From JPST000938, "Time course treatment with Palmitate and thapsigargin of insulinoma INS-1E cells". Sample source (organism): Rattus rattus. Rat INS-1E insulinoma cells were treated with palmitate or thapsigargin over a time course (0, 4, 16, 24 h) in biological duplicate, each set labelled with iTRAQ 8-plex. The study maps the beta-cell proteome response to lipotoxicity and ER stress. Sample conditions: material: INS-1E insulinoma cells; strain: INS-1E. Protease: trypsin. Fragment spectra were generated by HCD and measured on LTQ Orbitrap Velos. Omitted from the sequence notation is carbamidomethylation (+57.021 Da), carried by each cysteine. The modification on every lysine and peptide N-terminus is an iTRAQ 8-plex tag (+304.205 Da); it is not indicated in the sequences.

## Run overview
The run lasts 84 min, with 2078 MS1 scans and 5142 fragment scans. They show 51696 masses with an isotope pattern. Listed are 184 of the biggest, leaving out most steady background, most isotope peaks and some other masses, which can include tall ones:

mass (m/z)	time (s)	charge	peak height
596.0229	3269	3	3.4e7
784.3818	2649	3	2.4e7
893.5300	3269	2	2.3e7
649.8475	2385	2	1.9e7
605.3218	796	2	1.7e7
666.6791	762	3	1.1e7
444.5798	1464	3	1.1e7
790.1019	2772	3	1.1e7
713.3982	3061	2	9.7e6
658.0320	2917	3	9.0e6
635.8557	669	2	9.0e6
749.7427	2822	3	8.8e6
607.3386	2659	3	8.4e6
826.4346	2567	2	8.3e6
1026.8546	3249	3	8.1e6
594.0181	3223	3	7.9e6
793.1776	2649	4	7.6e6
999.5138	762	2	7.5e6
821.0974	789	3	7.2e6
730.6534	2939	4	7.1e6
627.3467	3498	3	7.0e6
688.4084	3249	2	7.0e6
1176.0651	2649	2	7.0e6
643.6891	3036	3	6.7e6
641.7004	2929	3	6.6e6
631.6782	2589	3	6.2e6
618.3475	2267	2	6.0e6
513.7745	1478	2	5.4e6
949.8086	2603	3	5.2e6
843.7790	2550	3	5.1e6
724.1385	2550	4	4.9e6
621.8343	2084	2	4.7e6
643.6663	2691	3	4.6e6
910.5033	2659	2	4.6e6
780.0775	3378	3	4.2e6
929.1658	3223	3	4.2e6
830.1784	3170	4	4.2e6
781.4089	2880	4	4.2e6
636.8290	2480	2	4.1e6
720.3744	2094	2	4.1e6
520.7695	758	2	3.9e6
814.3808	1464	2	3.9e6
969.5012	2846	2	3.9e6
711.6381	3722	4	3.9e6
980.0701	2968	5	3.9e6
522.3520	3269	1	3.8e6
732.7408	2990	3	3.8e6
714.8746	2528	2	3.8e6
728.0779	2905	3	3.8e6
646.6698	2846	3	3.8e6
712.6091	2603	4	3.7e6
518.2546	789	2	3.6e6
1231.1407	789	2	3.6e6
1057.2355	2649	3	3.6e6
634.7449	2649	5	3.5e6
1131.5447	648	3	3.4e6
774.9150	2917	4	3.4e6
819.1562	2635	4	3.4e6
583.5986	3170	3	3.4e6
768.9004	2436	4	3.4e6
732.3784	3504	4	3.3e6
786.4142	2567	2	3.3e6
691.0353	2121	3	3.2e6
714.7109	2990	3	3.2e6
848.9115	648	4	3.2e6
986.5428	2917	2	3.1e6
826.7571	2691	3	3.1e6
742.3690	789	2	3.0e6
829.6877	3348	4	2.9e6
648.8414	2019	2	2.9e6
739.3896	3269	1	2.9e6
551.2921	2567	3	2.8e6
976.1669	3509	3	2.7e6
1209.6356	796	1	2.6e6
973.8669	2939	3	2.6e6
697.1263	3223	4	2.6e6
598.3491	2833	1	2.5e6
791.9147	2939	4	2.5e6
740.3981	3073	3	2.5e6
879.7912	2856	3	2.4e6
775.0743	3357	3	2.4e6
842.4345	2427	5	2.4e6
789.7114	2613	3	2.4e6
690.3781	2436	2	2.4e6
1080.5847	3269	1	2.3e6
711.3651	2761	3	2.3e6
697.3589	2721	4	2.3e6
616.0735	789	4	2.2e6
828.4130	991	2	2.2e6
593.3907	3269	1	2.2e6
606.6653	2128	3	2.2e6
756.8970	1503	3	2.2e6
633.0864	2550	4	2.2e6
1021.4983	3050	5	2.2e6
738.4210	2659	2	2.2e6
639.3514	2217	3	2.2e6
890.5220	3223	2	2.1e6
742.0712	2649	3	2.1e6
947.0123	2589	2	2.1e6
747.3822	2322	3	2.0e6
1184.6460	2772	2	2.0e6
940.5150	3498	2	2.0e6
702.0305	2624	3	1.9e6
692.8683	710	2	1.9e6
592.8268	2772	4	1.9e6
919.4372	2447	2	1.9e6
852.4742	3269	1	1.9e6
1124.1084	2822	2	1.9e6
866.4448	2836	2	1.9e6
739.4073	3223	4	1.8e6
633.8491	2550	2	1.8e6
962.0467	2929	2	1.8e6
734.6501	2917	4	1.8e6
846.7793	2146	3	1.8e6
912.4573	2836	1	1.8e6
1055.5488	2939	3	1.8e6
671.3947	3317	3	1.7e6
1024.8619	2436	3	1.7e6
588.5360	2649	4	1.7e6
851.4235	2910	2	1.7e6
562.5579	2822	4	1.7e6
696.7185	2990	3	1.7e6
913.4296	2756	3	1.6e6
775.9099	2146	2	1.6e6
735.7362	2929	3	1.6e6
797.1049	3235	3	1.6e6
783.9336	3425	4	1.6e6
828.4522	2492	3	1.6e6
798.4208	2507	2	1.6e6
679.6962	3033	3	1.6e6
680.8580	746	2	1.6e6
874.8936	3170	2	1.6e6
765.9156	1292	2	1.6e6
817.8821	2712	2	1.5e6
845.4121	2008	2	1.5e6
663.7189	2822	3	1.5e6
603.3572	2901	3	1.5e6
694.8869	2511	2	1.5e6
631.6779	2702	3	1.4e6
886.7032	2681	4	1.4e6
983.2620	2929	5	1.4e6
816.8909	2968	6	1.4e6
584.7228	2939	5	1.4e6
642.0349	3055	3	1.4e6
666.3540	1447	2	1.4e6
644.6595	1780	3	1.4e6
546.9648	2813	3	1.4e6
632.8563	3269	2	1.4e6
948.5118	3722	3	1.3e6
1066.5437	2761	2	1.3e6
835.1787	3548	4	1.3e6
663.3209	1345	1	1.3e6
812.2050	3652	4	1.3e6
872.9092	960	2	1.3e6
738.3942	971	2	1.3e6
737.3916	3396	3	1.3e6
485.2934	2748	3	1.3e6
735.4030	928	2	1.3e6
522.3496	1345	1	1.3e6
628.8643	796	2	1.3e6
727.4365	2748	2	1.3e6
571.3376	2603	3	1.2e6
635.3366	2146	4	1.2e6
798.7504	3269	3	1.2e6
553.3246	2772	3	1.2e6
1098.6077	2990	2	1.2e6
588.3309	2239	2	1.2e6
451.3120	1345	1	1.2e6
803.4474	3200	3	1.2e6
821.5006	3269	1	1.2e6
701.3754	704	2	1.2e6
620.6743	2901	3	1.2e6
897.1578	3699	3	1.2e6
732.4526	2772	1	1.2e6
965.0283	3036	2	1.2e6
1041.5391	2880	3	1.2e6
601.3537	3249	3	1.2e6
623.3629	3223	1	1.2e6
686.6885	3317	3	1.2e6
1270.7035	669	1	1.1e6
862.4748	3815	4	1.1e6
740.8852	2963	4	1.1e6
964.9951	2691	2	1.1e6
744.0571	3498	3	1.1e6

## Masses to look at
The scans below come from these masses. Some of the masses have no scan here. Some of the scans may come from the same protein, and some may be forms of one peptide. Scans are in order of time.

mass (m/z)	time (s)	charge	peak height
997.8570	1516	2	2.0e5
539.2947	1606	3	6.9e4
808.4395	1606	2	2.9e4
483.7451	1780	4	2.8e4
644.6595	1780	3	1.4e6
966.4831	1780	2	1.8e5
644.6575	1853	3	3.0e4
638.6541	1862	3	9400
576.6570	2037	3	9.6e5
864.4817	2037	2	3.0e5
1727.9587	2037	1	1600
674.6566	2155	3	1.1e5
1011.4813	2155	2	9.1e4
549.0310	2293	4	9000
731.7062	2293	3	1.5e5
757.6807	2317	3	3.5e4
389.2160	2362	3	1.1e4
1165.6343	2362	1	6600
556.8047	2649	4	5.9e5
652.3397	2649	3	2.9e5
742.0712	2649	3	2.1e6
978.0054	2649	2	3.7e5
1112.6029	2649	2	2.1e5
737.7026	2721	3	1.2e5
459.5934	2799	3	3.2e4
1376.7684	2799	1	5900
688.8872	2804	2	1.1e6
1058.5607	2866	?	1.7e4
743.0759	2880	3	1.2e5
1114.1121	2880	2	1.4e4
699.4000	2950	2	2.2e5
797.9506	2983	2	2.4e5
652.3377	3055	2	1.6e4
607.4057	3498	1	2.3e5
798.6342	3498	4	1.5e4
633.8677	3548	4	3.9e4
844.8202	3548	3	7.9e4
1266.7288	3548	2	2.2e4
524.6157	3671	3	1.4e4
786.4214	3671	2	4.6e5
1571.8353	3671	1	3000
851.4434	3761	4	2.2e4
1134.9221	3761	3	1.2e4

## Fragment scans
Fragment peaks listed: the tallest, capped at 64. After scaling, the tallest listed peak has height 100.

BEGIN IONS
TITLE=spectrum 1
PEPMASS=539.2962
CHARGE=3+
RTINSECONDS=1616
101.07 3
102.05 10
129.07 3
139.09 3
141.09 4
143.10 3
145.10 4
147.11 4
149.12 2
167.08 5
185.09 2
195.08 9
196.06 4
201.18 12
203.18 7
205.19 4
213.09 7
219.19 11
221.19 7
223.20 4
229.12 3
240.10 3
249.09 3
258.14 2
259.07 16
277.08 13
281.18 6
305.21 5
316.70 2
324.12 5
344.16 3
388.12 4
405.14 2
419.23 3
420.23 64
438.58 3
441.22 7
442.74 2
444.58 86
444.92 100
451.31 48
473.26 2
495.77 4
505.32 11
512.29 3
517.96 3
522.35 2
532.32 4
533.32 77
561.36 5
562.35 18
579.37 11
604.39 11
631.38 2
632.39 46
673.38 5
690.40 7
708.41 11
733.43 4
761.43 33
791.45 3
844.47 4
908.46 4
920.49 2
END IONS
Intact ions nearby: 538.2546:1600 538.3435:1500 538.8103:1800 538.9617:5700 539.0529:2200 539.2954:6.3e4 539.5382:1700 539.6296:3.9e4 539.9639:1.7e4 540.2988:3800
Call: DLVEM[Oxidation]EQK
ID confidence: 0.99
Source protein: Golgin B1 (Golgb1, G3V6A8, Rattus norvegicus)
Marked peaks: b2 (533.32); b1 (420.23); y1 (451.31); b3 (632.39); b4 (761.43); y2-NH3 (562.35); int. EM[Oxidation]-H2O (259.07); int. EM[Oxidation] (277.08); a3 (604.39); a2 (505.32); y3 (708.41); y2 (579.37); immonium E (102.05); y3-H2O (690.40); y2-H2O (561.36); tag ion (305.21); b5-CH4SO (844.47); a4 (733.43); b5 (908.46); y4-CH4SO (791.45); int. EM[Oxidation]-CO (249.09); precursor-CH4SO^3 (517.96); int. VE (229.12); immonium Q (101.07); int. M[Oxidation]EQ (405.14); y5-CH4SO (920.49)

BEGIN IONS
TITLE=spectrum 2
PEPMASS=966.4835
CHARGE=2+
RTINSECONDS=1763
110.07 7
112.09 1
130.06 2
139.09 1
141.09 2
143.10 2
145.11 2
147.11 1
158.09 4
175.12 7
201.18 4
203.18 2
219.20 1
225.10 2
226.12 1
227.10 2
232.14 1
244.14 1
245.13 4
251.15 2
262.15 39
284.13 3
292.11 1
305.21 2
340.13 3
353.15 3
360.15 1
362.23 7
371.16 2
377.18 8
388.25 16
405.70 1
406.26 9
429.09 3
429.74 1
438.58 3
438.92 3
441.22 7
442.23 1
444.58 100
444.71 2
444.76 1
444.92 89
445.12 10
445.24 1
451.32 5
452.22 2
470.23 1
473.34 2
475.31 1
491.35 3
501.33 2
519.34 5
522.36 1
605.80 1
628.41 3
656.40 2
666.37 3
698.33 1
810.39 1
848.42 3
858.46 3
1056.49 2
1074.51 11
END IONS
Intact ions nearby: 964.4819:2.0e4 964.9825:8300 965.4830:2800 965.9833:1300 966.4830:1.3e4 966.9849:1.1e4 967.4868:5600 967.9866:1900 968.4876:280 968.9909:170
Call: TLHSDPEGSVIDDSR
ID confidence: 0.99
Source protein: AH receptor-interacting protein (Aip, Q5FWY5, Rattus norvegicus)
Marked peaks: y2 (262.15); y10 (1074.51); b1 (406.26); y3 (377.18); y1 (175.12); immonium H (110.07); b2 (519.34); y1-NH3 (158.09); y2-NH3 (245.13); y8 (848.42); b5 (858.46); int. PEG (284.13); a2 (491.35); a3 (628.41); int. HSD (340.13); b2-H2O (501.33); int. PEGS (371.16); b3 (656.40); tag ion (305.21); y10-H2O (1056.49); b9-H2O^2 (605.80); int. PEGSV (470.23); y2-H2O (244.14); immonium R-NH3 (112.09); y3-NH3 (360.15)

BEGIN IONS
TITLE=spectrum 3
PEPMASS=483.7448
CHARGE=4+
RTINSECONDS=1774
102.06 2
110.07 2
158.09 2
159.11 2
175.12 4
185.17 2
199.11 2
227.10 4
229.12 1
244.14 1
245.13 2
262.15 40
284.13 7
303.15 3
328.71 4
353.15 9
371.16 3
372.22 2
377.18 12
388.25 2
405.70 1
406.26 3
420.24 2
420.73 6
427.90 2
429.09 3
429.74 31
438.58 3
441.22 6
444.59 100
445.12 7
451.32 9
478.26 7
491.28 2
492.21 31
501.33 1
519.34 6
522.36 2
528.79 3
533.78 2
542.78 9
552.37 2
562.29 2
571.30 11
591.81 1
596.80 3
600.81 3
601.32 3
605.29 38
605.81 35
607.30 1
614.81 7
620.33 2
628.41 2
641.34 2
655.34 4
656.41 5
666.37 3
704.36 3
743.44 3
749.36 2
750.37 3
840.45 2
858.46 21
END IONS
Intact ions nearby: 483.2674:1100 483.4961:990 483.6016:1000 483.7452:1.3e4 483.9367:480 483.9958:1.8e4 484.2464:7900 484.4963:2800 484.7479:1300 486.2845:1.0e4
The same neutral mass as scan 2, at another charge and at about the same time. The peaks in common include that scan's b1, b2, b3, b5, y1, y2 and y3.
Call: TLHSDPEGSVIDDSR
ID confidence: 0.99
Source protein: AH receptor-interacting protein (Aip, Q5FWY5, Rattus norvegicus)
Marked peaks: y2 (262.15); y5 (605.29); b9-H2O^2 (605.81); b5^2 (429.74); y4 (492.21); b5 (858.46); y3 (377.18); b8^2 (571.30); b7^2 (542.78); int. PEG (284.13); b6^2 (478.26); b9^2 (614.81); b2 (519.34); b5-H2O^2 (420.73); b3 (656.41); int. PE (227.10); b3^2 (328.71); y1 (175.12); b10-H2O^2 (655.34); b1 (406.26); int. PEGS (371.16); b4 (743.44); y6 (704.36); y5^2 (303.15); immonium H (110.07); immonium E (102.06); y2-NH3 (245.13); b8-H2O^2 (562.29); b5-H2O (840.45); y1-NH3 (158.09); a3 (628.41); b4^2 (372.22); b7-H2O^2 (533.78); int. PE-CO (199.11); int. ID (229.12); b2-H2O (501.33); y2-H2O (244.14)

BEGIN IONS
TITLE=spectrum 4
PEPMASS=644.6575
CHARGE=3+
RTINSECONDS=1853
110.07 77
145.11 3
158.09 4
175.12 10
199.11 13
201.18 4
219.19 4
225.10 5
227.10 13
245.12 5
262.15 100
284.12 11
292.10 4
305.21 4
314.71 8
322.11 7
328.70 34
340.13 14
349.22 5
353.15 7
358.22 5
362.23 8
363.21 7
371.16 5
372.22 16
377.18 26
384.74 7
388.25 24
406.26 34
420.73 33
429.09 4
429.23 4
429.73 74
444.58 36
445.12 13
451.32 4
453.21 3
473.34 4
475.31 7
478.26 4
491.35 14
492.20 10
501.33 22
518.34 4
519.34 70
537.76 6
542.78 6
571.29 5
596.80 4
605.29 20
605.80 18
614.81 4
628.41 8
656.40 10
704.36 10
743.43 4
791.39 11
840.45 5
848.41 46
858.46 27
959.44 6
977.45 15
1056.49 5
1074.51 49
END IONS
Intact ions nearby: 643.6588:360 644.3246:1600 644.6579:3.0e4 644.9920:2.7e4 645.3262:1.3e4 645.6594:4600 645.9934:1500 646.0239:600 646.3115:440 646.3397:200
The same neutral mass as scan 3, in a different charge state. Recurring here: that scan's b8^2, b9^2, y1, y2, y3, y4, y5 and y6.
Call: TLHSDPEGSVIDDSR
ID confidence: 0.99
Source protein: AH receptor-interacting protein (Aip, Q5FWY5, Rattus norvegicus)
Marked peaks: y2 (262.15); immonium H (110.07); b5^2 (429.73); b2 (519.34); y10 (1074.51); y8 (848.41); b3^2 (328.70); b1 (406.26); b5-H2O^2 (420.73); b5 (858.46); y3 (377.18); b2-H2O (501.33); y5 (605.29); b9-H2O^2 (605.80); b4^2 (372.22); y9 (977.45); a2 (491.35); int. HSD (340.13); int. PE (227.10); int. PE-CO (199.11); int. PEG (284.12); y7 (791.39); b3 (656.40); y6 (704.36); y1 (175.12); y4 (492.20); a3 (628.41); int. HSD-H2O (322.11); b4-H2O^2 (363.21); b7^2 (542.78); y10^2 (537.76); y9-H2O (959.44); int. HS (225.10); b5-H2O (840.45); y10-H2O (1056.49); y2-NH3 (245.12); b8^2 (571.29); int. PEGS (371.16); b9^2 (614.81); b6^2 (478.26); b4 (743.43); y1-NH3 (158.09); tag ion (305.21); int. LHSD (453.21)

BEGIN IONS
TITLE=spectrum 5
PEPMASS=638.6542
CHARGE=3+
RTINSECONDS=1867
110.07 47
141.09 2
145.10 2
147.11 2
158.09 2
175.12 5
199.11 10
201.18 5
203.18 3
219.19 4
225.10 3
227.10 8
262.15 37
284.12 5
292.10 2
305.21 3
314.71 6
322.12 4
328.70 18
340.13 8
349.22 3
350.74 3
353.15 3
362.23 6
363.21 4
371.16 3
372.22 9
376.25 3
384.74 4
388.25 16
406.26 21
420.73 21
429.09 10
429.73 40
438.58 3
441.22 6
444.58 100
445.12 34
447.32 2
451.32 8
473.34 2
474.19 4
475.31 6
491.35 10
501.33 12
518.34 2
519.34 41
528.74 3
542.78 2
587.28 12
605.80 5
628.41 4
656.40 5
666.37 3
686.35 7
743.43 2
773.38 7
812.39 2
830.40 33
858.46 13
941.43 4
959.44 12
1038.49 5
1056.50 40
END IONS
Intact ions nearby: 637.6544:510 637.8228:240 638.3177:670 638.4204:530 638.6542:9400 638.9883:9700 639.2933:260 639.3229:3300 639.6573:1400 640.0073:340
Call: TLHSDPEGSVID[Dehydrated]DSR
ID confidence: 0.45
Close rivals: TLHSDPEGSVIDD[Dehydrated]SR (prob. 0.45)
Same sequence; the site is what is uncertain.
Source protein: AH receptor-interacting protein (Aip, Q5FWY5, Rattus norvegicus)
Marked peaks under the best match: immonium H (110.07); b2 (519.34); b5^2 (429.73); y10 (1056.50); y2 (262.15); y8 (830.40); b1 (406.26); b5-H2O^2 (420.73); b3^2 (328.70); b5 (858.46); y9 (959.44); b2-H2O (501.33); y5 (587.28); int. PE-CO (199.11); a2 (491.35); b4^2 (372.22); int. PE (227.10); int. HSD (340.13); y6 (686.35); y7 (773.38); b9-H2O^2 (605.80); b3 (656.40); int. PEG (284.12); y1 (175.12); y10-H2O (1038.49); a3 (628.41); y4 (474.19); int. HSD-H2O (322.12); y9-H2O (941.43); b4-H2O^2 (363.21); int. HS (225.10); y10^2 (528.74); tag ion (305.21); int. PEGS (371.16); y1-NH3 (158.09); b7^2 (542.78); b4 (743.43); y8-H2O (812.39)

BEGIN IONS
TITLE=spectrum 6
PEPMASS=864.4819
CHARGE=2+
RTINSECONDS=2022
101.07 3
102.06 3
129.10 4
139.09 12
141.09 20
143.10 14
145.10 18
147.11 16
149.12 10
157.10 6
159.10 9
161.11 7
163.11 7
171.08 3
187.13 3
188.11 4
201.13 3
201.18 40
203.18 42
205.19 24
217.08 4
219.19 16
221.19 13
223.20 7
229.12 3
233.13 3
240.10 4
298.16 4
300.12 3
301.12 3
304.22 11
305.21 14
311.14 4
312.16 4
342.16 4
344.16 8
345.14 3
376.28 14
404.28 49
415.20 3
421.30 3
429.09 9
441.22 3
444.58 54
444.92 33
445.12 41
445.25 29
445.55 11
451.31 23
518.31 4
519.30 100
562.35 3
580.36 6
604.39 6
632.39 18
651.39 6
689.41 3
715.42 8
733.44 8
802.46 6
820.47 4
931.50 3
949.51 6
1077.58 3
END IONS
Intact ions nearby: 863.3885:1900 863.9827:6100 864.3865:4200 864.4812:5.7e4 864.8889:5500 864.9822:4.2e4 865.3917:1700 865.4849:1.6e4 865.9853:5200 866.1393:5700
Call: VDLTSEQAEK
ID confidence: 0.99
Source protein: Family with sequence similarity 98, member B (Fam98b, D4AE02, Rattus norvegicus)
Marked peaks: b2 (519.30); b1 (404.28); y1 (451.31); b3 (632.39); a1 (376.28); tag ion (305.21); b4-H2O (715.42); b4 (733.44); y3 (651.39); b5-H2O (802.46); a3 (604.39); b6 (949.51); y2 (580.36); b5 (820.47); immonium E (102.06); int. SEQ (345.14); immonium Q (101.07); b6-H2O (931.50); y2-H2O (562.35); b7 (1077.58)

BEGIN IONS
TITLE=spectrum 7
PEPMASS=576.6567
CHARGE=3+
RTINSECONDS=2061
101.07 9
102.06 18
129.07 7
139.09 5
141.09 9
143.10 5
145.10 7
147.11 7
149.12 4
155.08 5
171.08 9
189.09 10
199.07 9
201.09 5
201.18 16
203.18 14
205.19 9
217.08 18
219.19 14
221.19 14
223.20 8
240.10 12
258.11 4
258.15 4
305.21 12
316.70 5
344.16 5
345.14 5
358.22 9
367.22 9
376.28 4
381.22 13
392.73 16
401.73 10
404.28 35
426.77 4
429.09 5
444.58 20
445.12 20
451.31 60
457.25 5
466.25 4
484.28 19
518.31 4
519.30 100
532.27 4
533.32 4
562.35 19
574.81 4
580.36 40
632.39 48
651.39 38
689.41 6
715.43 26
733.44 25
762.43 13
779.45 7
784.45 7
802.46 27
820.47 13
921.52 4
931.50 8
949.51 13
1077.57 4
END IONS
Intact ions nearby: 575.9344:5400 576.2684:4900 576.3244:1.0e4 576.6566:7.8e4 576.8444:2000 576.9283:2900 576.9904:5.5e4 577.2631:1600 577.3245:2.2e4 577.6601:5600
The same neutral mass as scan 6, at another charge. Shared peaks include that scan's b3, b4, b5, b6, b7, y1, y2 and y3.
Call: VDLTSEQAEK
ID confidence: 0.99
Source protein: Family with sequence similarity 98, member B (Fam98b, D4AE02, Rattus norvegicus)
Marked peaks: b2 (519.30); y1 (451.31); b3 (632.39); y2 (580.36); y3 (651.39); b1 (404.28); b5-H2O (802.46); b4-H2O (715.43); b4 (733.44); y2-H2O (562.35); immonium E (102.06); int. SE (217.08); b5 (820.47); y4-H2O^2 (381.22); y4-NH3 (762.43); b6 (949.51); int. EQ-H2O (240.10); tag ion (305.21); int. TS (189.09); immonium Q (101.07); int. SE-H2O (199.07); int. TS-H2O (171.08); b6-H2O (931.50); y4 (779.45); int. SEQ (345.14); int. AE (201.09); int. EQ (258.11); b7 (1077.57); a1 (376.28); a6 (921.52)

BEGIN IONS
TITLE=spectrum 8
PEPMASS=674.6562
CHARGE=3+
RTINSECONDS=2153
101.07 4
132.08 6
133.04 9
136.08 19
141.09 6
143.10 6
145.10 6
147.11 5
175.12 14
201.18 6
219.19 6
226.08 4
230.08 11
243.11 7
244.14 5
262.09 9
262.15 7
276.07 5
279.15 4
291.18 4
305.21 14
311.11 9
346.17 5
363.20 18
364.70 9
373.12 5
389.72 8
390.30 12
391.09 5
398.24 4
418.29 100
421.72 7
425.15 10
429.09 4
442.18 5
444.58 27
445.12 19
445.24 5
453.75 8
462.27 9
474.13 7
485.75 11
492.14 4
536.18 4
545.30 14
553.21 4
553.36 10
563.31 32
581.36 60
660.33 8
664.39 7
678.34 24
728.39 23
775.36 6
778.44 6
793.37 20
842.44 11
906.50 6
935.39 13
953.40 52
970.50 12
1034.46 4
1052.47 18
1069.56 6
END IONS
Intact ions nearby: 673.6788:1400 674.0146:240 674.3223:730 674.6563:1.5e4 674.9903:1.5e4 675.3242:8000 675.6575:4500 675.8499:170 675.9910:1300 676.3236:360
Call: IYM[Oxidation]NQVCDDTVTSR
ID confidence: 0.99
Source protein: Armadillo repeat-containing X-linked protein 3 (Armcx3, Q5XID7, Rattus norvegicus)
Marked peaks: b1 (418.29); b2 (581.36); y8 (953.40); y5 (563.31); y6 (678.34); b3 (728.39); y7 (793.37); immonium Y (136.08); y9 (1052.47); y3 (363.20); tag ion (305.21); y1 (175.12); y5-H2O (545.30); y8-H2O (935.39); b5 (970.50); a1 (390.30); b4 (842.44); int. YM[Oxidation]N (425.15); a2 (553.36); y4 (462.27); immonium C(cam) (133.04); int. YM[Oxidation] (311.11); int. M[Oxidation]N (262.09); y6-H2O (660.33); b3-CH4SO (664.39); int. NQ (243.11); y2 (262.15); b5-CH4SO (906.50); y7-H2O (775.36); b6 (1069.56); b4-CH4SO (778.44); int. CDD (391.09); int. CD (276.07); y3-NH3 (346.17); y4-NH3 (445.24); y2-H2O (244.14); int. YM[Oxidation]NQ (553.21); immonium Q (101.07); y9-H2O (1034.46); int. CDDT (492.14)

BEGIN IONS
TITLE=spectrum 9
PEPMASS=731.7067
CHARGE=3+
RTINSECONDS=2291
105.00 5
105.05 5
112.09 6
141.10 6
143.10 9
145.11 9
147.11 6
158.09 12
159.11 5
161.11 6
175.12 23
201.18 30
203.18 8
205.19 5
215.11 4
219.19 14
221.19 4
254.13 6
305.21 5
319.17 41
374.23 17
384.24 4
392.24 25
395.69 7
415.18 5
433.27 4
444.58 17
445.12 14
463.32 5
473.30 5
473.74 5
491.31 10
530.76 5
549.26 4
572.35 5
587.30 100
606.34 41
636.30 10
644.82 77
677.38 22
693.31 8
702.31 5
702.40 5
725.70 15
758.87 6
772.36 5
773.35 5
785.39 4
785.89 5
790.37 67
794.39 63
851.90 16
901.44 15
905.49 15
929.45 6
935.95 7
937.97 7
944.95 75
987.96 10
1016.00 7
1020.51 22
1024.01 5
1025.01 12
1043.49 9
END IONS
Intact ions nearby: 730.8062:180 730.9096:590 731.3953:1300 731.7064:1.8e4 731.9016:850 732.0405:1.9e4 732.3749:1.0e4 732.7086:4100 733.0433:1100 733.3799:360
Call: SVDALDDINRPGSTESGR
ID confidence: 0.99
Source protein: Lipolysis-stimulated lipoprotein receptor (Lsr, Q9WU74, Rattus norvegicus)
Marked peaks: y11^2 (587.30); y12^2 (644.82); y8 (790.37); y15^2 (794.39); y3 (319.17); b3 (606.34); b1 (392.24); y1 (175.12); b4 (677.38); b7 (1020.51); y16^2 (851.90); precursor-H2O^3 (725.70); y17^2 (901.44); b6 (905.49); y1-NH3 (158.09); b2 (491.31); y10-NH3 (1043.49); y7 (693.31); b15^2 (937.97); y8^2 (395.69); y9-NH3 (929.45); immonium R-NH3 (112.09); y14^2 (758.87); y8-NH3 (773.35); b2-H2O (473.30); a2 (463.32); y10^2 (530.76); y15-H2O^2 iso1 (785.89); tag ion (305.21); y9^2 (473.74); y8-H2O (772.36); int. DALD (415.18); y2-NH3 (215.11); y5 (549.26); y15-H2O^2 (785.39); int. INR (384.24)

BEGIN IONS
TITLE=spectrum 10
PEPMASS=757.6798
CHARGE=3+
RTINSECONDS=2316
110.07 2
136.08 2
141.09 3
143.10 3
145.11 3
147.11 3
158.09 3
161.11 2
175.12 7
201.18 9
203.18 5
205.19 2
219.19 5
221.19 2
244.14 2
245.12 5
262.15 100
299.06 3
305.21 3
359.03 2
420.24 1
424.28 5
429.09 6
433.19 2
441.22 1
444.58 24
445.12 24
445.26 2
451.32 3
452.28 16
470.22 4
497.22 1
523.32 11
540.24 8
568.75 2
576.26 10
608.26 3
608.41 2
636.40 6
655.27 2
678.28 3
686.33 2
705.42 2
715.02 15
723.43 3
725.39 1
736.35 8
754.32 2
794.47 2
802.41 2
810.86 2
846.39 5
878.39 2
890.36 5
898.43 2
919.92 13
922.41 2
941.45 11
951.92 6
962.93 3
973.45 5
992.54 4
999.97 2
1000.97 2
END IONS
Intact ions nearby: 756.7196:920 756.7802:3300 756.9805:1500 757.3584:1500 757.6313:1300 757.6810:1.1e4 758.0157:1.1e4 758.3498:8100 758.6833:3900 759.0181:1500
Call: FALSAM[Oxidation]DM[Oxidation]EQRDYDSR
ID confidence: 0.99
Source protein: Glutaminase kidney isoform, mitochondrial (Gls, P13264, Rattus norvegicus)
Marked peaks: y2 (262.15); b1 (452.28); b2 (523.32); y9-CH4SO^2 (576.26); precursor-CH4SO^3 (736.35); y4 (540.24); y1 (175.12); b3 (636.40); a1 (424.28); y2-NH3 (245.12); y7^2 (470.22); b7-CH4SO (992.54); y1-NH3 (158.09); tag ion (305.21); b4 (723.43); y9^2 (608.26); b5 (794.47); y5 (655.27); b4-H2O (705.42); y7-NH3 (922.41); immonium Y (136.08); y2-H2O (244.14); a3 (608.41)

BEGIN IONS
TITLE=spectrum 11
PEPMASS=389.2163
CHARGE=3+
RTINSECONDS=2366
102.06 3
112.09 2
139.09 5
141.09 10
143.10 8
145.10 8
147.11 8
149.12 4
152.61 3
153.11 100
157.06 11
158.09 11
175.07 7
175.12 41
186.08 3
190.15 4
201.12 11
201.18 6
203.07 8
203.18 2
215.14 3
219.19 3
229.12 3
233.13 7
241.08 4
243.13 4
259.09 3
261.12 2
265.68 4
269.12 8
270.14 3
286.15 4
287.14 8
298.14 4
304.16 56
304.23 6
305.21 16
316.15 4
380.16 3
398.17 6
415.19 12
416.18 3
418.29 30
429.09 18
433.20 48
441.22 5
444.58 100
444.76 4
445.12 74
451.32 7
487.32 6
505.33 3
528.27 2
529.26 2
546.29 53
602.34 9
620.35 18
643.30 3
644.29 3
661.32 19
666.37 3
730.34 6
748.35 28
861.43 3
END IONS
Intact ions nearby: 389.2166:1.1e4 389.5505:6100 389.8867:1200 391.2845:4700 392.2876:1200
Call: ISDLEER
ID confidence: 0.85
Close rivals: LSDLEER (prob. 0.05); LSDIEER (prob. 0.05)
Leucine and isoleucine cannot be told apart here.
Source protein: Myosin-10 (Myh10, Q9JLT0, Rattus norvegicus) (or a close relative)
Marked peaks under the best match: y2 (304.16); y4 (546.29); y3 (433.20); y1 (175.12); b1 (418.29); y6 (748.35); y5 (661.32); b3 (620.35); tag ion (305.21); y3-H2O (415.19); int. DL-CO (201.12); y1-NH3 (158.09); b3-H2O (602.34); int. SD (203.07); y2-NH3 (287.14); int. SD-CO (175.07); y6-H2O (730.34); b2-H2O (487.32); y2-H2O (286.15); int. LE (243.13); int. SDL-H2O (298.14); int. SDL (316.15); int. EE-H2O (241.08); int. LE-CO (215.14); y3-NH3 (416.18); immonium E (102.06); b2 (505.33); y5-H2O (643.30); int. DL (229.12); int. EE (259.09); y5-NH3 (644.29); y4-NH3 (529.26); immonium R-NH3 (112.09); y4-H2O (528.27)

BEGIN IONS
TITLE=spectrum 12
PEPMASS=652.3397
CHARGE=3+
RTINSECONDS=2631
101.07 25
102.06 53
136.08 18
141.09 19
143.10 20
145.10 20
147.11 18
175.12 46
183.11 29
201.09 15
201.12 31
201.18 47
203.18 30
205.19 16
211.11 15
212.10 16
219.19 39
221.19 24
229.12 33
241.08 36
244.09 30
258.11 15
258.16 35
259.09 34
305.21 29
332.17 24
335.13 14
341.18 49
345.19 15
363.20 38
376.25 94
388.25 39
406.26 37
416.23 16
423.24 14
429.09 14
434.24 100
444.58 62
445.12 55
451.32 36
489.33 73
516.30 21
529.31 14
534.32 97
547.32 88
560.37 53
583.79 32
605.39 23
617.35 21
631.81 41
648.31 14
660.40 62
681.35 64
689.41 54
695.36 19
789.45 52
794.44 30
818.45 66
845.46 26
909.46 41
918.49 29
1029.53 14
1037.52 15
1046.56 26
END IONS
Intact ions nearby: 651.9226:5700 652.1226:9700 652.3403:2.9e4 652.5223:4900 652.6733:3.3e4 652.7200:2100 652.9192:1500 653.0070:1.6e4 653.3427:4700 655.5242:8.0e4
Call: TQM[Oxidation]LDQEELLASTR
ID confidence: 0.99
Source protein: Kinesin-1 heavy chain (Kif5b, Q2PQA9, Rattus norvegicus)
Marked peaks: y4 (434.24); b2 (534.32); y5 (547.32); b3 (681.35); y6 (660.40); immonium E (102.06); y7 (789.45); y1 (175.12); b5 (909.46); y3 (363.20); b1 (406.26); y2-H2O (258.16); b4 (794.44); tag ion (305.21); y8 (918.49); y9 (1046.56); b5-CH4SO (845.46); immonium Q (101.07); b3-CH4SO (617.35); b2-H2O (516.30); y4-H2O (416.23); b6 (1037.52); y3-H2O (345.19); y9-NH3 (1029.53); y5-H2O (529.31)

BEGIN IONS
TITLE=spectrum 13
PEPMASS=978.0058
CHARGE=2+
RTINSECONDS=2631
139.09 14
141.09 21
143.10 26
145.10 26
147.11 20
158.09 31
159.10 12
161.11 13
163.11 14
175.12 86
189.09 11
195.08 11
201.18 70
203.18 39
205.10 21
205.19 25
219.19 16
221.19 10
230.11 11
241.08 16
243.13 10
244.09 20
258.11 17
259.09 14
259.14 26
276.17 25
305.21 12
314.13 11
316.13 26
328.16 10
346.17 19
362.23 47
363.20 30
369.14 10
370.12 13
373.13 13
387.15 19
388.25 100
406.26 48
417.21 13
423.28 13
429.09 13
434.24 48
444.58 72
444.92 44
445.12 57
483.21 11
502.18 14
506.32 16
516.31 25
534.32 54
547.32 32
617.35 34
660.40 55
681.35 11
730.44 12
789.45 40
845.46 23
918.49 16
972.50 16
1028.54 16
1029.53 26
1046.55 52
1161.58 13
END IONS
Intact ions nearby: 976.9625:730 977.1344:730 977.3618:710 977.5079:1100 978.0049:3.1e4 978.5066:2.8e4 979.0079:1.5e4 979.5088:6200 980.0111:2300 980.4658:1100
Same neutral mass as scan 12, at another charge and at about the same time. Shared peaks include that scan's y1, y3, y4, y5, y6, y7, y8 and y9.
Call: TQM[Oxidation]LDQEELLASTR
ID confidence: 0.99
Source protein: Kinesin-1 heavy chain (Kif5b, Q2PQA9, Rattus norvegicus)
Marked peaks: y1 (175.12); y6 (660.40); b2 (534.32); y9 (1046.55); b1 (406.26); y4 (434.24); y7 (789.45); b3-CH4SO (617.35); y5 (547.32); y1-NH3 (158.09); y3 (363.20); y2-NH3 (259.14); y9-NH3 (1029.53); y2 (276.17); b2-H2O (516.31); b5-CH4SO (845.46); int. DQ (244.09); int. QEE (387.15); y3-NH3 (346.17); int. QE (258.11); int. EE-H2O (241.08); y9-H2O (1028.54); y8 (918.49); a2 (506.32); int. EE (259.09); int. DQEE (502.18); y4-NH3 (417.21); y10 (1161.58); int. DQE (373.13); tag ion (305.21); b4-CH4SO (730.44); b3 (681.35); int. QE-CO (230.11); int. ST (189.09); int. QEE-H2O (369.14); int. EL (243.13)

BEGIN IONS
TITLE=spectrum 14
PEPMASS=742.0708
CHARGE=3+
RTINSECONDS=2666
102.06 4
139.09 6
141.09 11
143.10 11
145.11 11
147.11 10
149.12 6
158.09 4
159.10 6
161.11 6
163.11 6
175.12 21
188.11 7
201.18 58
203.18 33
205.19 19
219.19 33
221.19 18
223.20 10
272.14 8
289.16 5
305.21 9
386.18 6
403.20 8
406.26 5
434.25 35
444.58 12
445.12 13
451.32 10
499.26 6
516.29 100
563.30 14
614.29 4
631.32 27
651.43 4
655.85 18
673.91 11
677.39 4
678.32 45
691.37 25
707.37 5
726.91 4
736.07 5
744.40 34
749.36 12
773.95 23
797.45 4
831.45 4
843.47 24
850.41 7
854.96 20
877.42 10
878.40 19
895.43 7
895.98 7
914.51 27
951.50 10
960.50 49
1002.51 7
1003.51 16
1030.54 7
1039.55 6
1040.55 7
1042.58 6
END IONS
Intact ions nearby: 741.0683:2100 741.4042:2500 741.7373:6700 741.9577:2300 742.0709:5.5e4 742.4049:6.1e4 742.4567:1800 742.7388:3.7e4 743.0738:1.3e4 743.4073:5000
Call: EEDAEKAVIDLNNR
ID confidence: 0.99
Source protein: U2 small nuclear RNA auxiliary factor 1 (U2af1, A0A8I5ZV21, Rattus norvegicus)
Marked peaks: y4 (516.29); b3 (678.32); b1 (434.25); y6 (744.40); y5 (631.32); y8 (914.51); b7^2 (691.37); y7 (843.47); y11^2 (773.95); y1 (175.12); b10^2 (854.96); b5 (878.40); b6^2 (655.85); b2 (563.30); b4 (749.36); y9^2 (673.91); tag ion (305.21); y2-NH3 (272.14); y3 (403.20); a5 (850.41); y13^2 (895.98); y3-NH3 (386.18); y4-NH3 (499.26); precursor-H2O^3 (736.07); y2 (289.16); a1 (406.26); immonium E (102.06); b9^2 (797.45); y1-NH3 (158.09); y5-NH3 (614.29)

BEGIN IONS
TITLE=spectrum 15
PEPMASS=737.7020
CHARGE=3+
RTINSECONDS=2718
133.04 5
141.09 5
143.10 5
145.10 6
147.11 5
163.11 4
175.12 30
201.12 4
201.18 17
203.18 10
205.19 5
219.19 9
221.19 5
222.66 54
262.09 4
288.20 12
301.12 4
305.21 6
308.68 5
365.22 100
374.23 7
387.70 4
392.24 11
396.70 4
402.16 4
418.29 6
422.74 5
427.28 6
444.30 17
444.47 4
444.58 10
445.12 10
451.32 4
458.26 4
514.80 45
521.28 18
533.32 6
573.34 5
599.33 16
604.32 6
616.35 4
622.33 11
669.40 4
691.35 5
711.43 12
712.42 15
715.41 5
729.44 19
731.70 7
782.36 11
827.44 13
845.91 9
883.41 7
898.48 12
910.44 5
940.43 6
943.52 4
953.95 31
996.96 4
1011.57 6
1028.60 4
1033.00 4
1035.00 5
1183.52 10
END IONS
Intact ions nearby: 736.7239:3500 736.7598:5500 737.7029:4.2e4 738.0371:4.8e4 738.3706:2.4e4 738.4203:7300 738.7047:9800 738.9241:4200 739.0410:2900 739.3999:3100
Call: SETCTGQDLADLGDRLR
ID confidence: 0.99
Source protein: SPARC/osteonectin, cwcv and kazal like domains proteoglycan 2 (Spock2, A0ABK0M3A9, Rattus norvegicus)
Marked peaks: y6^2 (365.22); y3^2 (222.66); y9^2 (514.80); b15-NH3^2 (953.95); y1 (175.12); y6 (729.44); b2 (521.28); y3 (444.30); y5-NH3 (599.33); y6-NH3 (712.42); y7-NH3 (827.44); y8-NH3 (898.48); y6-H2O (711.43); y2 (288.20); b4 (782.36); b3 (622.33); b1 (392.24); b8 (1183.52); y15^2 (845.91); precursor-H2O^3 (731.70); b5 (883.41); b3-H2O (604.32); b6 (940.43); y9-NH3 (1011.57); tag ion (305.21); y3-NH3 (427.28); immonium C(cam) (133.04); y5^2 (308.68); y16^2 (910.44); y7^2 (422.74); int. TGQD (402.16); int. GQD (301.12); y8^2 (458.26); y5 (616.35); int. TC (262.09)

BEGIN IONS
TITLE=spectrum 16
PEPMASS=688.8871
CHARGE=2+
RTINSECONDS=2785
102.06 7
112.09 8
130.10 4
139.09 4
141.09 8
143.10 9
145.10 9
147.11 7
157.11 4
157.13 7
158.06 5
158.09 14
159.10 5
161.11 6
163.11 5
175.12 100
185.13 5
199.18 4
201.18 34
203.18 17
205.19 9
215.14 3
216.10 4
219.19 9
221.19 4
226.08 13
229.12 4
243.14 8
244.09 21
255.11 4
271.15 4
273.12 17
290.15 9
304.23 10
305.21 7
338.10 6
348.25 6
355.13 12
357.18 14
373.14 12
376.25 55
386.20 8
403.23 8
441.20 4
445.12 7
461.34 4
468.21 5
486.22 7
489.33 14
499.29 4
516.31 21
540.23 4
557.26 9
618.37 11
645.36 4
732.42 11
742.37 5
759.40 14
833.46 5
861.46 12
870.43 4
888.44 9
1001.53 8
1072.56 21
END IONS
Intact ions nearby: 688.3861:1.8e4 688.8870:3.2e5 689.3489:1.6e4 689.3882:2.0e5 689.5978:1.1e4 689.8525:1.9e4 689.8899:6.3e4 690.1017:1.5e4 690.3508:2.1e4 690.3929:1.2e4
Call: AIENELLDR
ID confidence: 0.99
Source protein: Glutathione synthetase (Gss, P46413, Rattus norvegicus)
Marked peaks: y1 (175.12); b1 (376.25); int. EN (244.09); y4 (516.31); y2-NH3 (273.12); y1-NH3 (158.09); int. IEN (357.18); y6 (759.40); b2 (489.33); int. EN-H2O (226.08); int. ENE (373.14); b5 (861.46); int. ENE-H2O (355.13); b4 (732.42); b3 (618.37); y2 (290.15); y7 (888.44); y3-NH3 (386.20); y8 (1001.53); y3 (403.23); int. IE (243.14); immonium R-NH3 (112.09); tag ion (305.21); immonium E (102.06); int. IENE (486.22); a1 (348.25); a5 (833.46); y6-NH3 (742.37); a2 (461.34); int. EN-CO (216.10); y5 (645.36); y7-H2O (870.43); int. LD (229.12); y1-H2O (157.11); y4-NH3 (499.29); int. IE-CO (215.14)

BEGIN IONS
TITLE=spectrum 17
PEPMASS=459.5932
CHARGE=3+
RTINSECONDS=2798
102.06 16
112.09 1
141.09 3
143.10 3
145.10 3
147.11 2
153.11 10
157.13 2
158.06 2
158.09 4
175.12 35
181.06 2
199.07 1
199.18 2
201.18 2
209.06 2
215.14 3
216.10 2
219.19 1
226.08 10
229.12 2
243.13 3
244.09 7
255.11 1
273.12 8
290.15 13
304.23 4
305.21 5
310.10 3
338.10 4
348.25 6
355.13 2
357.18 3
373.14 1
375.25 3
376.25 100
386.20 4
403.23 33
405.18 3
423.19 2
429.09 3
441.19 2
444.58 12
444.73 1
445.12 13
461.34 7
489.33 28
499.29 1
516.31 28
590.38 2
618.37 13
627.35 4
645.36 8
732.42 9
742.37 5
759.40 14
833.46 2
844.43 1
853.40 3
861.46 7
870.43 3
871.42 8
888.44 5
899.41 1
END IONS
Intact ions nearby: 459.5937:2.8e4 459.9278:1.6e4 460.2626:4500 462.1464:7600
Same neutral mass as scan 16, in a different charge state and at about the same time. Shared peaks include that scan's b5, y1, y2, y3, y4, y5, y6 and y7.
Call: AIENELLDR
ID confidence: 0.99
Source protein: Glutathione synthetase (Gss, P46413, Rattus norvegicus)
Marked peaks: b1 (376.25); y1 (175.12); y3 (403.23); b2 (489.33); y4 (516.31); immonium E (102.06); y6 (759.40); b3 (618.37); y2 (290.15); int. EN-H2O (226.08); b4 (732.42); y5 (645.36); y7-NH3 (871.42); y2-NH3 (273.12); a2 (461.34); b5 (861.46); int. EN (244.09); a1 (348.25); y6-NH3 (742.37); y7 (888.44); tag ion (305.21); y1-NH3 (158.09); y3-NH3 (386.20); y5-H2O (627.35); y7-H2O (870.43); int. IEN (357.18); int. IE-CO (215.14); int. IE (243.13); int. ENE-H2O (355.13); int. EN-CO (216.10); a3 (590.38); a5 (833.46); int. LD (229.12); b5-NH3 (844.43); y7^2 (444.73); immonium R-NH3 (112.09); int. ENE (373.14); y4-NH3 (499.29)

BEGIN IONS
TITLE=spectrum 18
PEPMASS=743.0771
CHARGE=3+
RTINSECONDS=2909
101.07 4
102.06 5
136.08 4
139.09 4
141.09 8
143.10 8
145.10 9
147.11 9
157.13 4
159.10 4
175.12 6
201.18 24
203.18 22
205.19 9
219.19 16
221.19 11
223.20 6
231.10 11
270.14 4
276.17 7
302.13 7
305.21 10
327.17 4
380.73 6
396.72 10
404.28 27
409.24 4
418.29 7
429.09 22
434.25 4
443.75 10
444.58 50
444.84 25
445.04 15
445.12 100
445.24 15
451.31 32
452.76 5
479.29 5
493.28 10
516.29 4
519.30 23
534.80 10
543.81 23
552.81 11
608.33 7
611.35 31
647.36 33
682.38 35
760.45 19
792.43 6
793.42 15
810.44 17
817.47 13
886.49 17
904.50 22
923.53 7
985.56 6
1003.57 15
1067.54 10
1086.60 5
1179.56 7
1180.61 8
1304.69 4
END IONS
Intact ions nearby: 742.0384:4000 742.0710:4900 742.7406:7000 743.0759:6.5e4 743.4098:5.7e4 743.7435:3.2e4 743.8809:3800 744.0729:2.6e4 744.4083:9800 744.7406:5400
Call: VN[Deamidated]QIGSVTEAIQACK
ID confidence: 0.99
Source protein: Gamma-enolase (Eno2, P07323, Rattus norvegicus)
Marked peaks: y3 (682.38); b3 (647.36); y1 (451.31); y2 (611.35); b1 (404.28); b2 (519.30); b6 (904.50); b4 (760.45); b6-H2O (886.49); y4 (810.44); y4-NH3 (793.42); b7 (1003.57); b5 (817.47); tag ion (305.21); y5 (923.53); int. TEA (302.13); b7-H2O (985.56); y4-H2O (792.43); b8-H2O (1086.60); immonium E (102.06); immonium Q (101.07); b10 (1304.69)

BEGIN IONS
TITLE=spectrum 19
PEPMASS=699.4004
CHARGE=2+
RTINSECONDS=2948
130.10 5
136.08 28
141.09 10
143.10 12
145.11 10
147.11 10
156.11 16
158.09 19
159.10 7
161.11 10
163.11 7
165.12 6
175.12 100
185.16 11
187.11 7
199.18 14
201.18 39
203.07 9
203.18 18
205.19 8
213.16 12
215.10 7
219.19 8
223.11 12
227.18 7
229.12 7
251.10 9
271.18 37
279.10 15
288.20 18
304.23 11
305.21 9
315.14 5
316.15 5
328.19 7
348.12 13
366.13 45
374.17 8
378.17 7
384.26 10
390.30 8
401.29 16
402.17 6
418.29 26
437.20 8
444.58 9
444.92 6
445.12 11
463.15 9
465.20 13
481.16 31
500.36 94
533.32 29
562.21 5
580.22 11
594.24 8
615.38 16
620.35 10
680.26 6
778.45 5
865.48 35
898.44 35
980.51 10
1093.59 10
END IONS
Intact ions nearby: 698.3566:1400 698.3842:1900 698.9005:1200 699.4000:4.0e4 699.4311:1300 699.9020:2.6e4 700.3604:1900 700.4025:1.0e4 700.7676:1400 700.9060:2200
Call: IDSYDVIIR
ID confidence: 0.99
Source protein: Type 2 lactosamine alpha-2,3-sialyltransferase (St3gal6, P61943, Rattus norvegicus)
Marked peaks: y1 (175.12); y4 (500.36); int. DSY (366.13); y2-NH3 (271.18); b5 (898.44); y7 (865.48); int. DSYD (481.16); b2 (533.32); immonium Y (136.08); b1 (418.29); y1-NH3 (158.09); y2 (288.20); y5 (615.38); y3 (401.29); int. YD (279.10); int. II-CO (199.18); int. DSY-H2O (348.12); int. SYDV (465.20); int. SY-CO (223.11); int. VI (213.16); int. VI-CO (185.16); y8 (980.51); b3 (620.35); y3-NH3 (384.26); tag ion (305.21); int. SY (251.10); int. DS (203.07); a1 (390.30); int. II (227.18); int. YDV (378.17); int. DV (215.10); int. DVI (328.19); int. DV-CO (187.11); y6 (778.45)

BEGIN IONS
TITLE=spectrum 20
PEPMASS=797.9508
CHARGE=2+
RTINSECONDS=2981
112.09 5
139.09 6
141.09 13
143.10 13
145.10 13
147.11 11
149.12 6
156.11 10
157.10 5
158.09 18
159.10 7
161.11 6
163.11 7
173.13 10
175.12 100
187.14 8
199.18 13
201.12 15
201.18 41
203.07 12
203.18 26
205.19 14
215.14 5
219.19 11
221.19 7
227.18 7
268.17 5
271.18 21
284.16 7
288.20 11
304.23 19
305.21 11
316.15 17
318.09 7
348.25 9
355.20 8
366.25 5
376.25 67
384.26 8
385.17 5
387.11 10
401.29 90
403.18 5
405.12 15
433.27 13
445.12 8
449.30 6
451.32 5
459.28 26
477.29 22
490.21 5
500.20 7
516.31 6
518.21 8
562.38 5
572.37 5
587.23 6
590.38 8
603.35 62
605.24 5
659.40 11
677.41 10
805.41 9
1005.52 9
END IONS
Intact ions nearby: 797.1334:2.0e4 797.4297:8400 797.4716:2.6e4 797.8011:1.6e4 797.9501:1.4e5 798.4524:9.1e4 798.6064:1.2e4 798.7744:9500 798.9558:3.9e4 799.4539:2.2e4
Call: ATISLSDSDLLR
ID confidence: 0.99
Source protein: ATP-dependent RNA helicase DHX30 (Dhx30, Q5BJS0, Rattus norvegicus)
Marked peaks: y1 (175.12); y3 (401.29); b1 (376.25); y5 (603.35); b2-H2O (459.28); b2 (477.29); y2-NH3 (271.18); y1-NH3 (158.09); int. LSD (316.15); int. SDSD (405.12); int. IS (201.12); int. LL-CO (199.18); int. SD (203.07); b4-H2O (659.40); y2 (288.20); tag ion (305.21); int. IS-CO (173.13); b4 (677.41); y9 (1005.52); y7 (805.41); a1 (348.25); b3 (590.38); y3-NH3 (384.26); int. TI-CO (187.14); int. LL (227.18); int. DSD (318.09); y4 (516.31); a2 (449.30); int. SLSD (403.18); b3-H2O (572.37); immonium R-NH3 (112.09); int. TI (215.14); a3 (562.38)

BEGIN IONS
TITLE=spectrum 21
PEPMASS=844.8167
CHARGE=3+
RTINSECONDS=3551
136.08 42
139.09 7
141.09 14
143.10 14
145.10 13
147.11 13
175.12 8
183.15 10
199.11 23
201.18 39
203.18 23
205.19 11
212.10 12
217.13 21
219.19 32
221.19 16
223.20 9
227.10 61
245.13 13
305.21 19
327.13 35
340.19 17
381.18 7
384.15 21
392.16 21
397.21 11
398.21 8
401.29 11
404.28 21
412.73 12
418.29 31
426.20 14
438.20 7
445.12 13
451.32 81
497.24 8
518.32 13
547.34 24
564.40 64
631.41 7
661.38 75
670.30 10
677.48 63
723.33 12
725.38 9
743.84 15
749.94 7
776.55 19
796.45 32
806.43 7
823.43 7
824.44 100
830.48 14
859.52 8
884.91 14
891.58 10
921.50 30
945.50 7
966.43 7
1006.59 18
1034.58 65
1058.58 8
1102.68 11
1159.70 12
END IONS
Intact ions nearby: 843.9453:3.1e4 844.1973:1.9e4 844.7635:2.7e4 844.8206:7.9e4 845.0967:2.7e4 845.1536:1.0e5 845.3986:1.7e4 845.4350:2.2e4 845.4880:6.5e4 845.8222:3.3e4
Call: LENYPIPELGPNDVLLK
ID confidence: 0.99
Source protein: Sorbitol dehydrogenase (Sord, P27867, Rattus norvegicus)
Marked peaks: b4 (824.44); y1 (451.32); b3 (661.38); b6 (1034.58); y2 (564.40); y3 (677.48); int. PE (227.10); immonium Y (136.08); int. PND (327.13); a4 (796.45); b1 (418.29); b5 (921.50); b2 (547.34); int. PE-CO (199.11); int. GPND (384.15); tag ion (305.21); y4 (776.55); a6 (1006.59); int. IPE (340.19); int. PNDV (426.20); y8 (1159.70); int. PN (212.10); y7 (1102.68); int. PELG (397.21); y5 (891.58); b4-H2O (806.43); y11^2 (749.94)

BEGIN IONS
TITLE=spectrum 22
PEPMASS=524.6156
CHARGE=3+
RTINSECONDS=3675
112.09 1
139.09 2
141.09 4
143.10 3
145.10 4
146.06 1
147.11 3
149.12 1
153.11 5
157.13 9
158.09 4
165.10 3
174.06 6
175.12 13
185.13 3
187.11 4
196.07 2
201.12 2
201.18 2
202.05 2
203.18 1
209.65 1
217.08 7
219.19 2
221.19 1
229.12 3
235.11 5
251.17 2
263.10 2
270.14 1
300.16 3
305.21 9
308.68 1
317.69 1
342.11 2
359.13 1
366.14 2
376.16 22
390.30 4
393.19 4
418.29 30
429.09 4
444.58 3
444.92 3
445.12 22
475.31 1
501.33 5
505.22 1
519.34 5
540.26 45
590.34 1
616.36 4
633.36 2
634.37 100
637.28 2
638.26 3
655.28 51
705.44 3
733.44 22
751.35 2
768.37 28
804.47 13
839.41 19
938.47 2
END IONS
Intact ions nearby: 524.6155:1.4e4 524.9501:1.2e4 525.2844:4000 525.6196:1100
Call: ITDVALDFW[Dioxidation]R
ID confidence: 0.90
Source protein: Torsin-1A (Tor1a, Q68G38, Rattus norvegicus)
Marked peaks: b3 (634.37); y4 (655.28); y3 (540.26); b1 (418.29); y5 (768.37); b4 (733.44); y2-NH3 (376.16); y6 (839.41); b5 (804.47); y1 (175.12); int. AL-CO (157.13); tag ion (305.21); int. TD (217.08); int. DF-CO (235.11); b2-H2O (501.33); b2 (519.34); b3-H2O (616.36); y2 (393.19); a1 (390.30); y1-NH3 (158.09); a4 (705.44); y4-NH3 (638.26); int. ALD (300.16); int. LD (229.12); int. AL (185.13); int. FW[Dioxidation] (366.14); int. DF (263.10); y7 (938.47); int. LD-CO (201.12); y4-H2O (637.28); y5-NH3 (751.35); immonium R-NH3 (112.09)

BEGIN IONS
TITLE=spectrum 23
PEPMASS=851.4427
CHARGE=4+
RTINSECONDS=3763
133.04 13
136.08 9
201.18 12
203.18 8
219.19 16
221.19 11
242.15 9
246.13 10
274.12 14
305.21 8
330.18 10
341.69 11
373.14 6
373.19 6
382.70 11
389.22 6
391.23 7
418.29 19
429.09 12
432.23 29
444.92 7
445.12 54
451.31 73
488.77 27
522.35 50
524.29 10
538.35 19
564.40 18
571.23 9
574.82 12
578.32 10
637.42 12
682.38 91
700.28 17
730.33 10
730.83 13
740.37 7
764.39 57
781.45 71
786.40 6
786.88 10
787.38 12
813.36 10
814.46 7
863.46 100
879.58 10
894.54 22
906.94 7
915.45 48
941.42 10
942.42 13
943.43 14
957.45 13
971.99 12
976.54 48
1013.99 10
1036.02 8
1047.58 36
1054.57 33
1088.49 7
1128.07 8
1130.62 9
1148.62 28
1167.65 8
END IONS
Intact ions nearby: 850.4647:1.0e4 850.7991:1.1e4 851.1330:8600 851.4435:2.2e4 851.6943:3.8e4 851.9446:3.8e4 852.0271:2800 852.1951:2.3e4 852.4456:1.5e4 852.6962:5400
Call: LCGEVLATPTENEEIQFLCIVCAK
ID confidence: 0.99
Source protein: FHF complex subunit HOOK interacting protein 2A (Fhip2a, D4A3I5, Rattus norvegicus)
Marked peaks: b5 (863.46); y3 (682.38); y1 (451.31); y4 (781.45); b4 (764.39); y2 (522.35); b6 (976.54); b7 (1047.58); y6 (1054.57); b8 (1148.62); y5 (894.54); b1 (418.29); int. PTENEE (700.28); int. LC (274.12); immonium C(cam) (133.04); y3^2 (341.69); int. LC-CO (246.13); b2 (578.32); int. IQ (242.15); int. PTENE (571.23); b8-H2O (1130.62); y7 (1167.65); tag ion (305.21); y16^2 (1128.07); y4^2 (391.23); int. CIV (373.19); int. ENE (373.14); int. IQF (389.22)

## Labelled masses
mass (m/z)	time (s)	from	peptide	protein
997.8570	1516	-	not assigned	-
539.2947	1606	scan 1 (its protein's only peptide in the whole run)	DLVEM[Oxidation]EQK	Golgb1 (rests on one peptide)
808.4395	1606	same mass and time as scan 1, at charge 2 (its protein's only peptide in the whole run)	DLVEM[Oxidation]EQK	Golgb1 (rests on one peptide)
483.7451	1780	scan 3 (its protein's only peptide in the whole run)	TLHSDPEGSVIDDSR	Aip (rests on one peptide)
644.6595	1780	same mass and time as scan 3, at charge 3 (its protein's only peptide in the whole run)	TLHSDPEGSVIDDSR	Aip (rests on one peptide)
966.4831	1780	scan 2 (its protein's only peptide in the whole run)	TLHSDPEGSVIDDSR	Aip (rests on one peptide)
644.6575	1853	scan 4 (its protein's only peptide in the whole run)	TLHSDPEGSVIDDSR	Aip (rests on one peptide)
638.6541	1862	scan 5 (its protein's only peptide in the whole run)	TLHSDPEGSVID[Dehydrated]DSR (site uncertain)	Aip (rests on one peptide)
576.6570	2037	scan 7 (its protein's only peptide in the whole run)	VDLTSEQAEK	Fam98b (rests on one peptide)
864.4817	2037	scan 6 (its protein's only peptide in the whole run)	VDLTSEQAEK	Fam98b (rests on one peptide)
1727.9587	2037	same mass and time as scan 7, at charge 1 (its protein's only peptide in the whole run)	VDLTSEQAEK	Fam98b (rests on one peptide)
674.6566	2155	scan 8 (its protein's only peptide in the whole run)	IYM[Oxidation]NQVCDDTVTSR	Armcx3 (rests on one peptide)
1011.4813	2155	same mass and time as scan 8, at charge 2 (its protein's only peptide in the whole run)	IYM[Oxidation]NQVCDDTVTSR	Armcx3 (rests on one peptide)
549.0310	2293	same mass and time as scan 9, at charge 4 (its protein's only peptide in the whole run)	SVDALDDINRPGSTESGR	Lsr (rests on one peptide)
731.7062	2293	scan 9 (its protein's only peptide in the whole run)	SVDALDDINRPGSTESGR	Lsr (rests on one peptide)
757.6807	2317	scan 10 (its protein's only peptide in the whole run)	FALSAM[Oxidation]DM[Oxidation]EQRDYDSR	Gls (rests on one peptide)
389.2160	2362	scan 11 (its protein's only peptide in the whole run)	ISDLEER	Myh10 (or a close relative) (rests on one peptide)
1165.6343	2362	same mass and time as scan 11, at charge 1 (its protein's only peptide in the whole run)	ISDLEER	Myh10 (or a close relative) (rests on one peptide)
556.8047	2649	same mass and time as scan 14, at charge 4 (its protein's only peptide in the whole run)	EEDAEKAVIDLNNR	U2af1 (rests on one peptide)
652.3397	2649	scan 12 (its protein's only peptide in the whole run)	TQM[Oxidation]LDQEELLASTR	Kif5b (rests on one peptide)
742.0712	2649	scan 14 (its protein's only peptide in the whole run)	EEDAEKAVIDLNNR	U2af1 (rests on one peptide)
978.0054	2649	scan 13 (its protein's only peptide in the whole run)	TQM[Oxidation]LDQEELLASTR	Kif5b (rests on one peptide)
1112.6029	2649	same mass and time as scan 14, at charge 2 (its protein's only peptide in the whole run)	EEDAEKAVIDLNNR	U2af1 (rests on one peptide)
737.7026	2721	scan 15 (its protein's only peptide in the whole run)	SETCTGQDLADLGDRLR	Spock2 (rests on one peptide)
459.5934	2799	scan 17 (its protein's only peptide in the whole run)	AIENELLDR	Gss (rests on one peptide)
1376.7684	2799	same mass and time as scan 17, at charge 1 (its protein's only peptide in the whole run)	AIENELLDR	Gss (rests on one peptide)
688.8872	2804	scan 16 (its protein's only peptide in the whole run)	AIENELLDR	Gss (rests on one peptide)
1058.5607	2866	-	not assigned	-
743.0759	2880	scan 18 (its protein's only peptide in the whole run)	VN[Deamidated]QIGSVTEAIQACK	Eno2 (rests on one peptide)
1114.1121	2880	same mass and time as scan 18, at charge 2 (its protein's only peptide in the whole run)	VN[Deamidated]QIGSVTEAIQACK	Eno2 (rests on one peptide)
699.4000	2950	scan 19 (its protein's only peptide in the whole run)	IDSYDVIIR	St3gal6 (rests on one peptide)
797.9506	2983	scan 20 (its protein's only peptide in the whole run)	ATISLSDSDLLR	Dhx30 (rests on one peptide)
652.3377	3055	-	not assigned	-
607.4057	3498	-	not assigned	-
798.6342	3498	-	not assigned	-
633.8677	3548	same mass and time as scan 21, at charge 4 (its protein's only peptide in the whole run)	LENYPIPELGPNDVLLK	Sord (rests on one peptide)
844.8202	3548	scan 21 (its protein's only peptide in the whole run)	LENYPIPELGPNDVLLK	Sord (rests on one peptide)
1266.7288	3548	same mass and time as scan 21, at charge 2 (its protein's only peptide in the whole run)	LENYPIPELGPNDVLLK	Sord (rests on one peptide)
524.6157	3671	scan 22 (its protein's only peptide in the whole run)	ITDVALDFW[Dioxidation]R	Tor1a (rests on one peptide)
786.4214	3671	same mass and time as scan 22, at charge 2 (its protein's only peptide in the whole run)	ITDVALDFW[Dioxidation]R	Tor1a (rests on one peptide)
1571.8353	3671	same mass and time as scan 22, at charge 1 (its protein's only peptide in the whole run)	ITDVALDFW[Dioxidation]R	Tor1a (rests on one peptide)
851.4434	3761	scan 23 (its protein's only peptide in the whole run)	LCGEVLATPTENEEIQFLCIVCAK	Fhip2a (rests on one peptide)
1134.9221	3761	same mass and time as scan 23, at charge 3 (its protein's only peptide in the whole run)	LCGEVLATPTENEEIQFLCIVCAK	Fhip2a (rests on one peptide)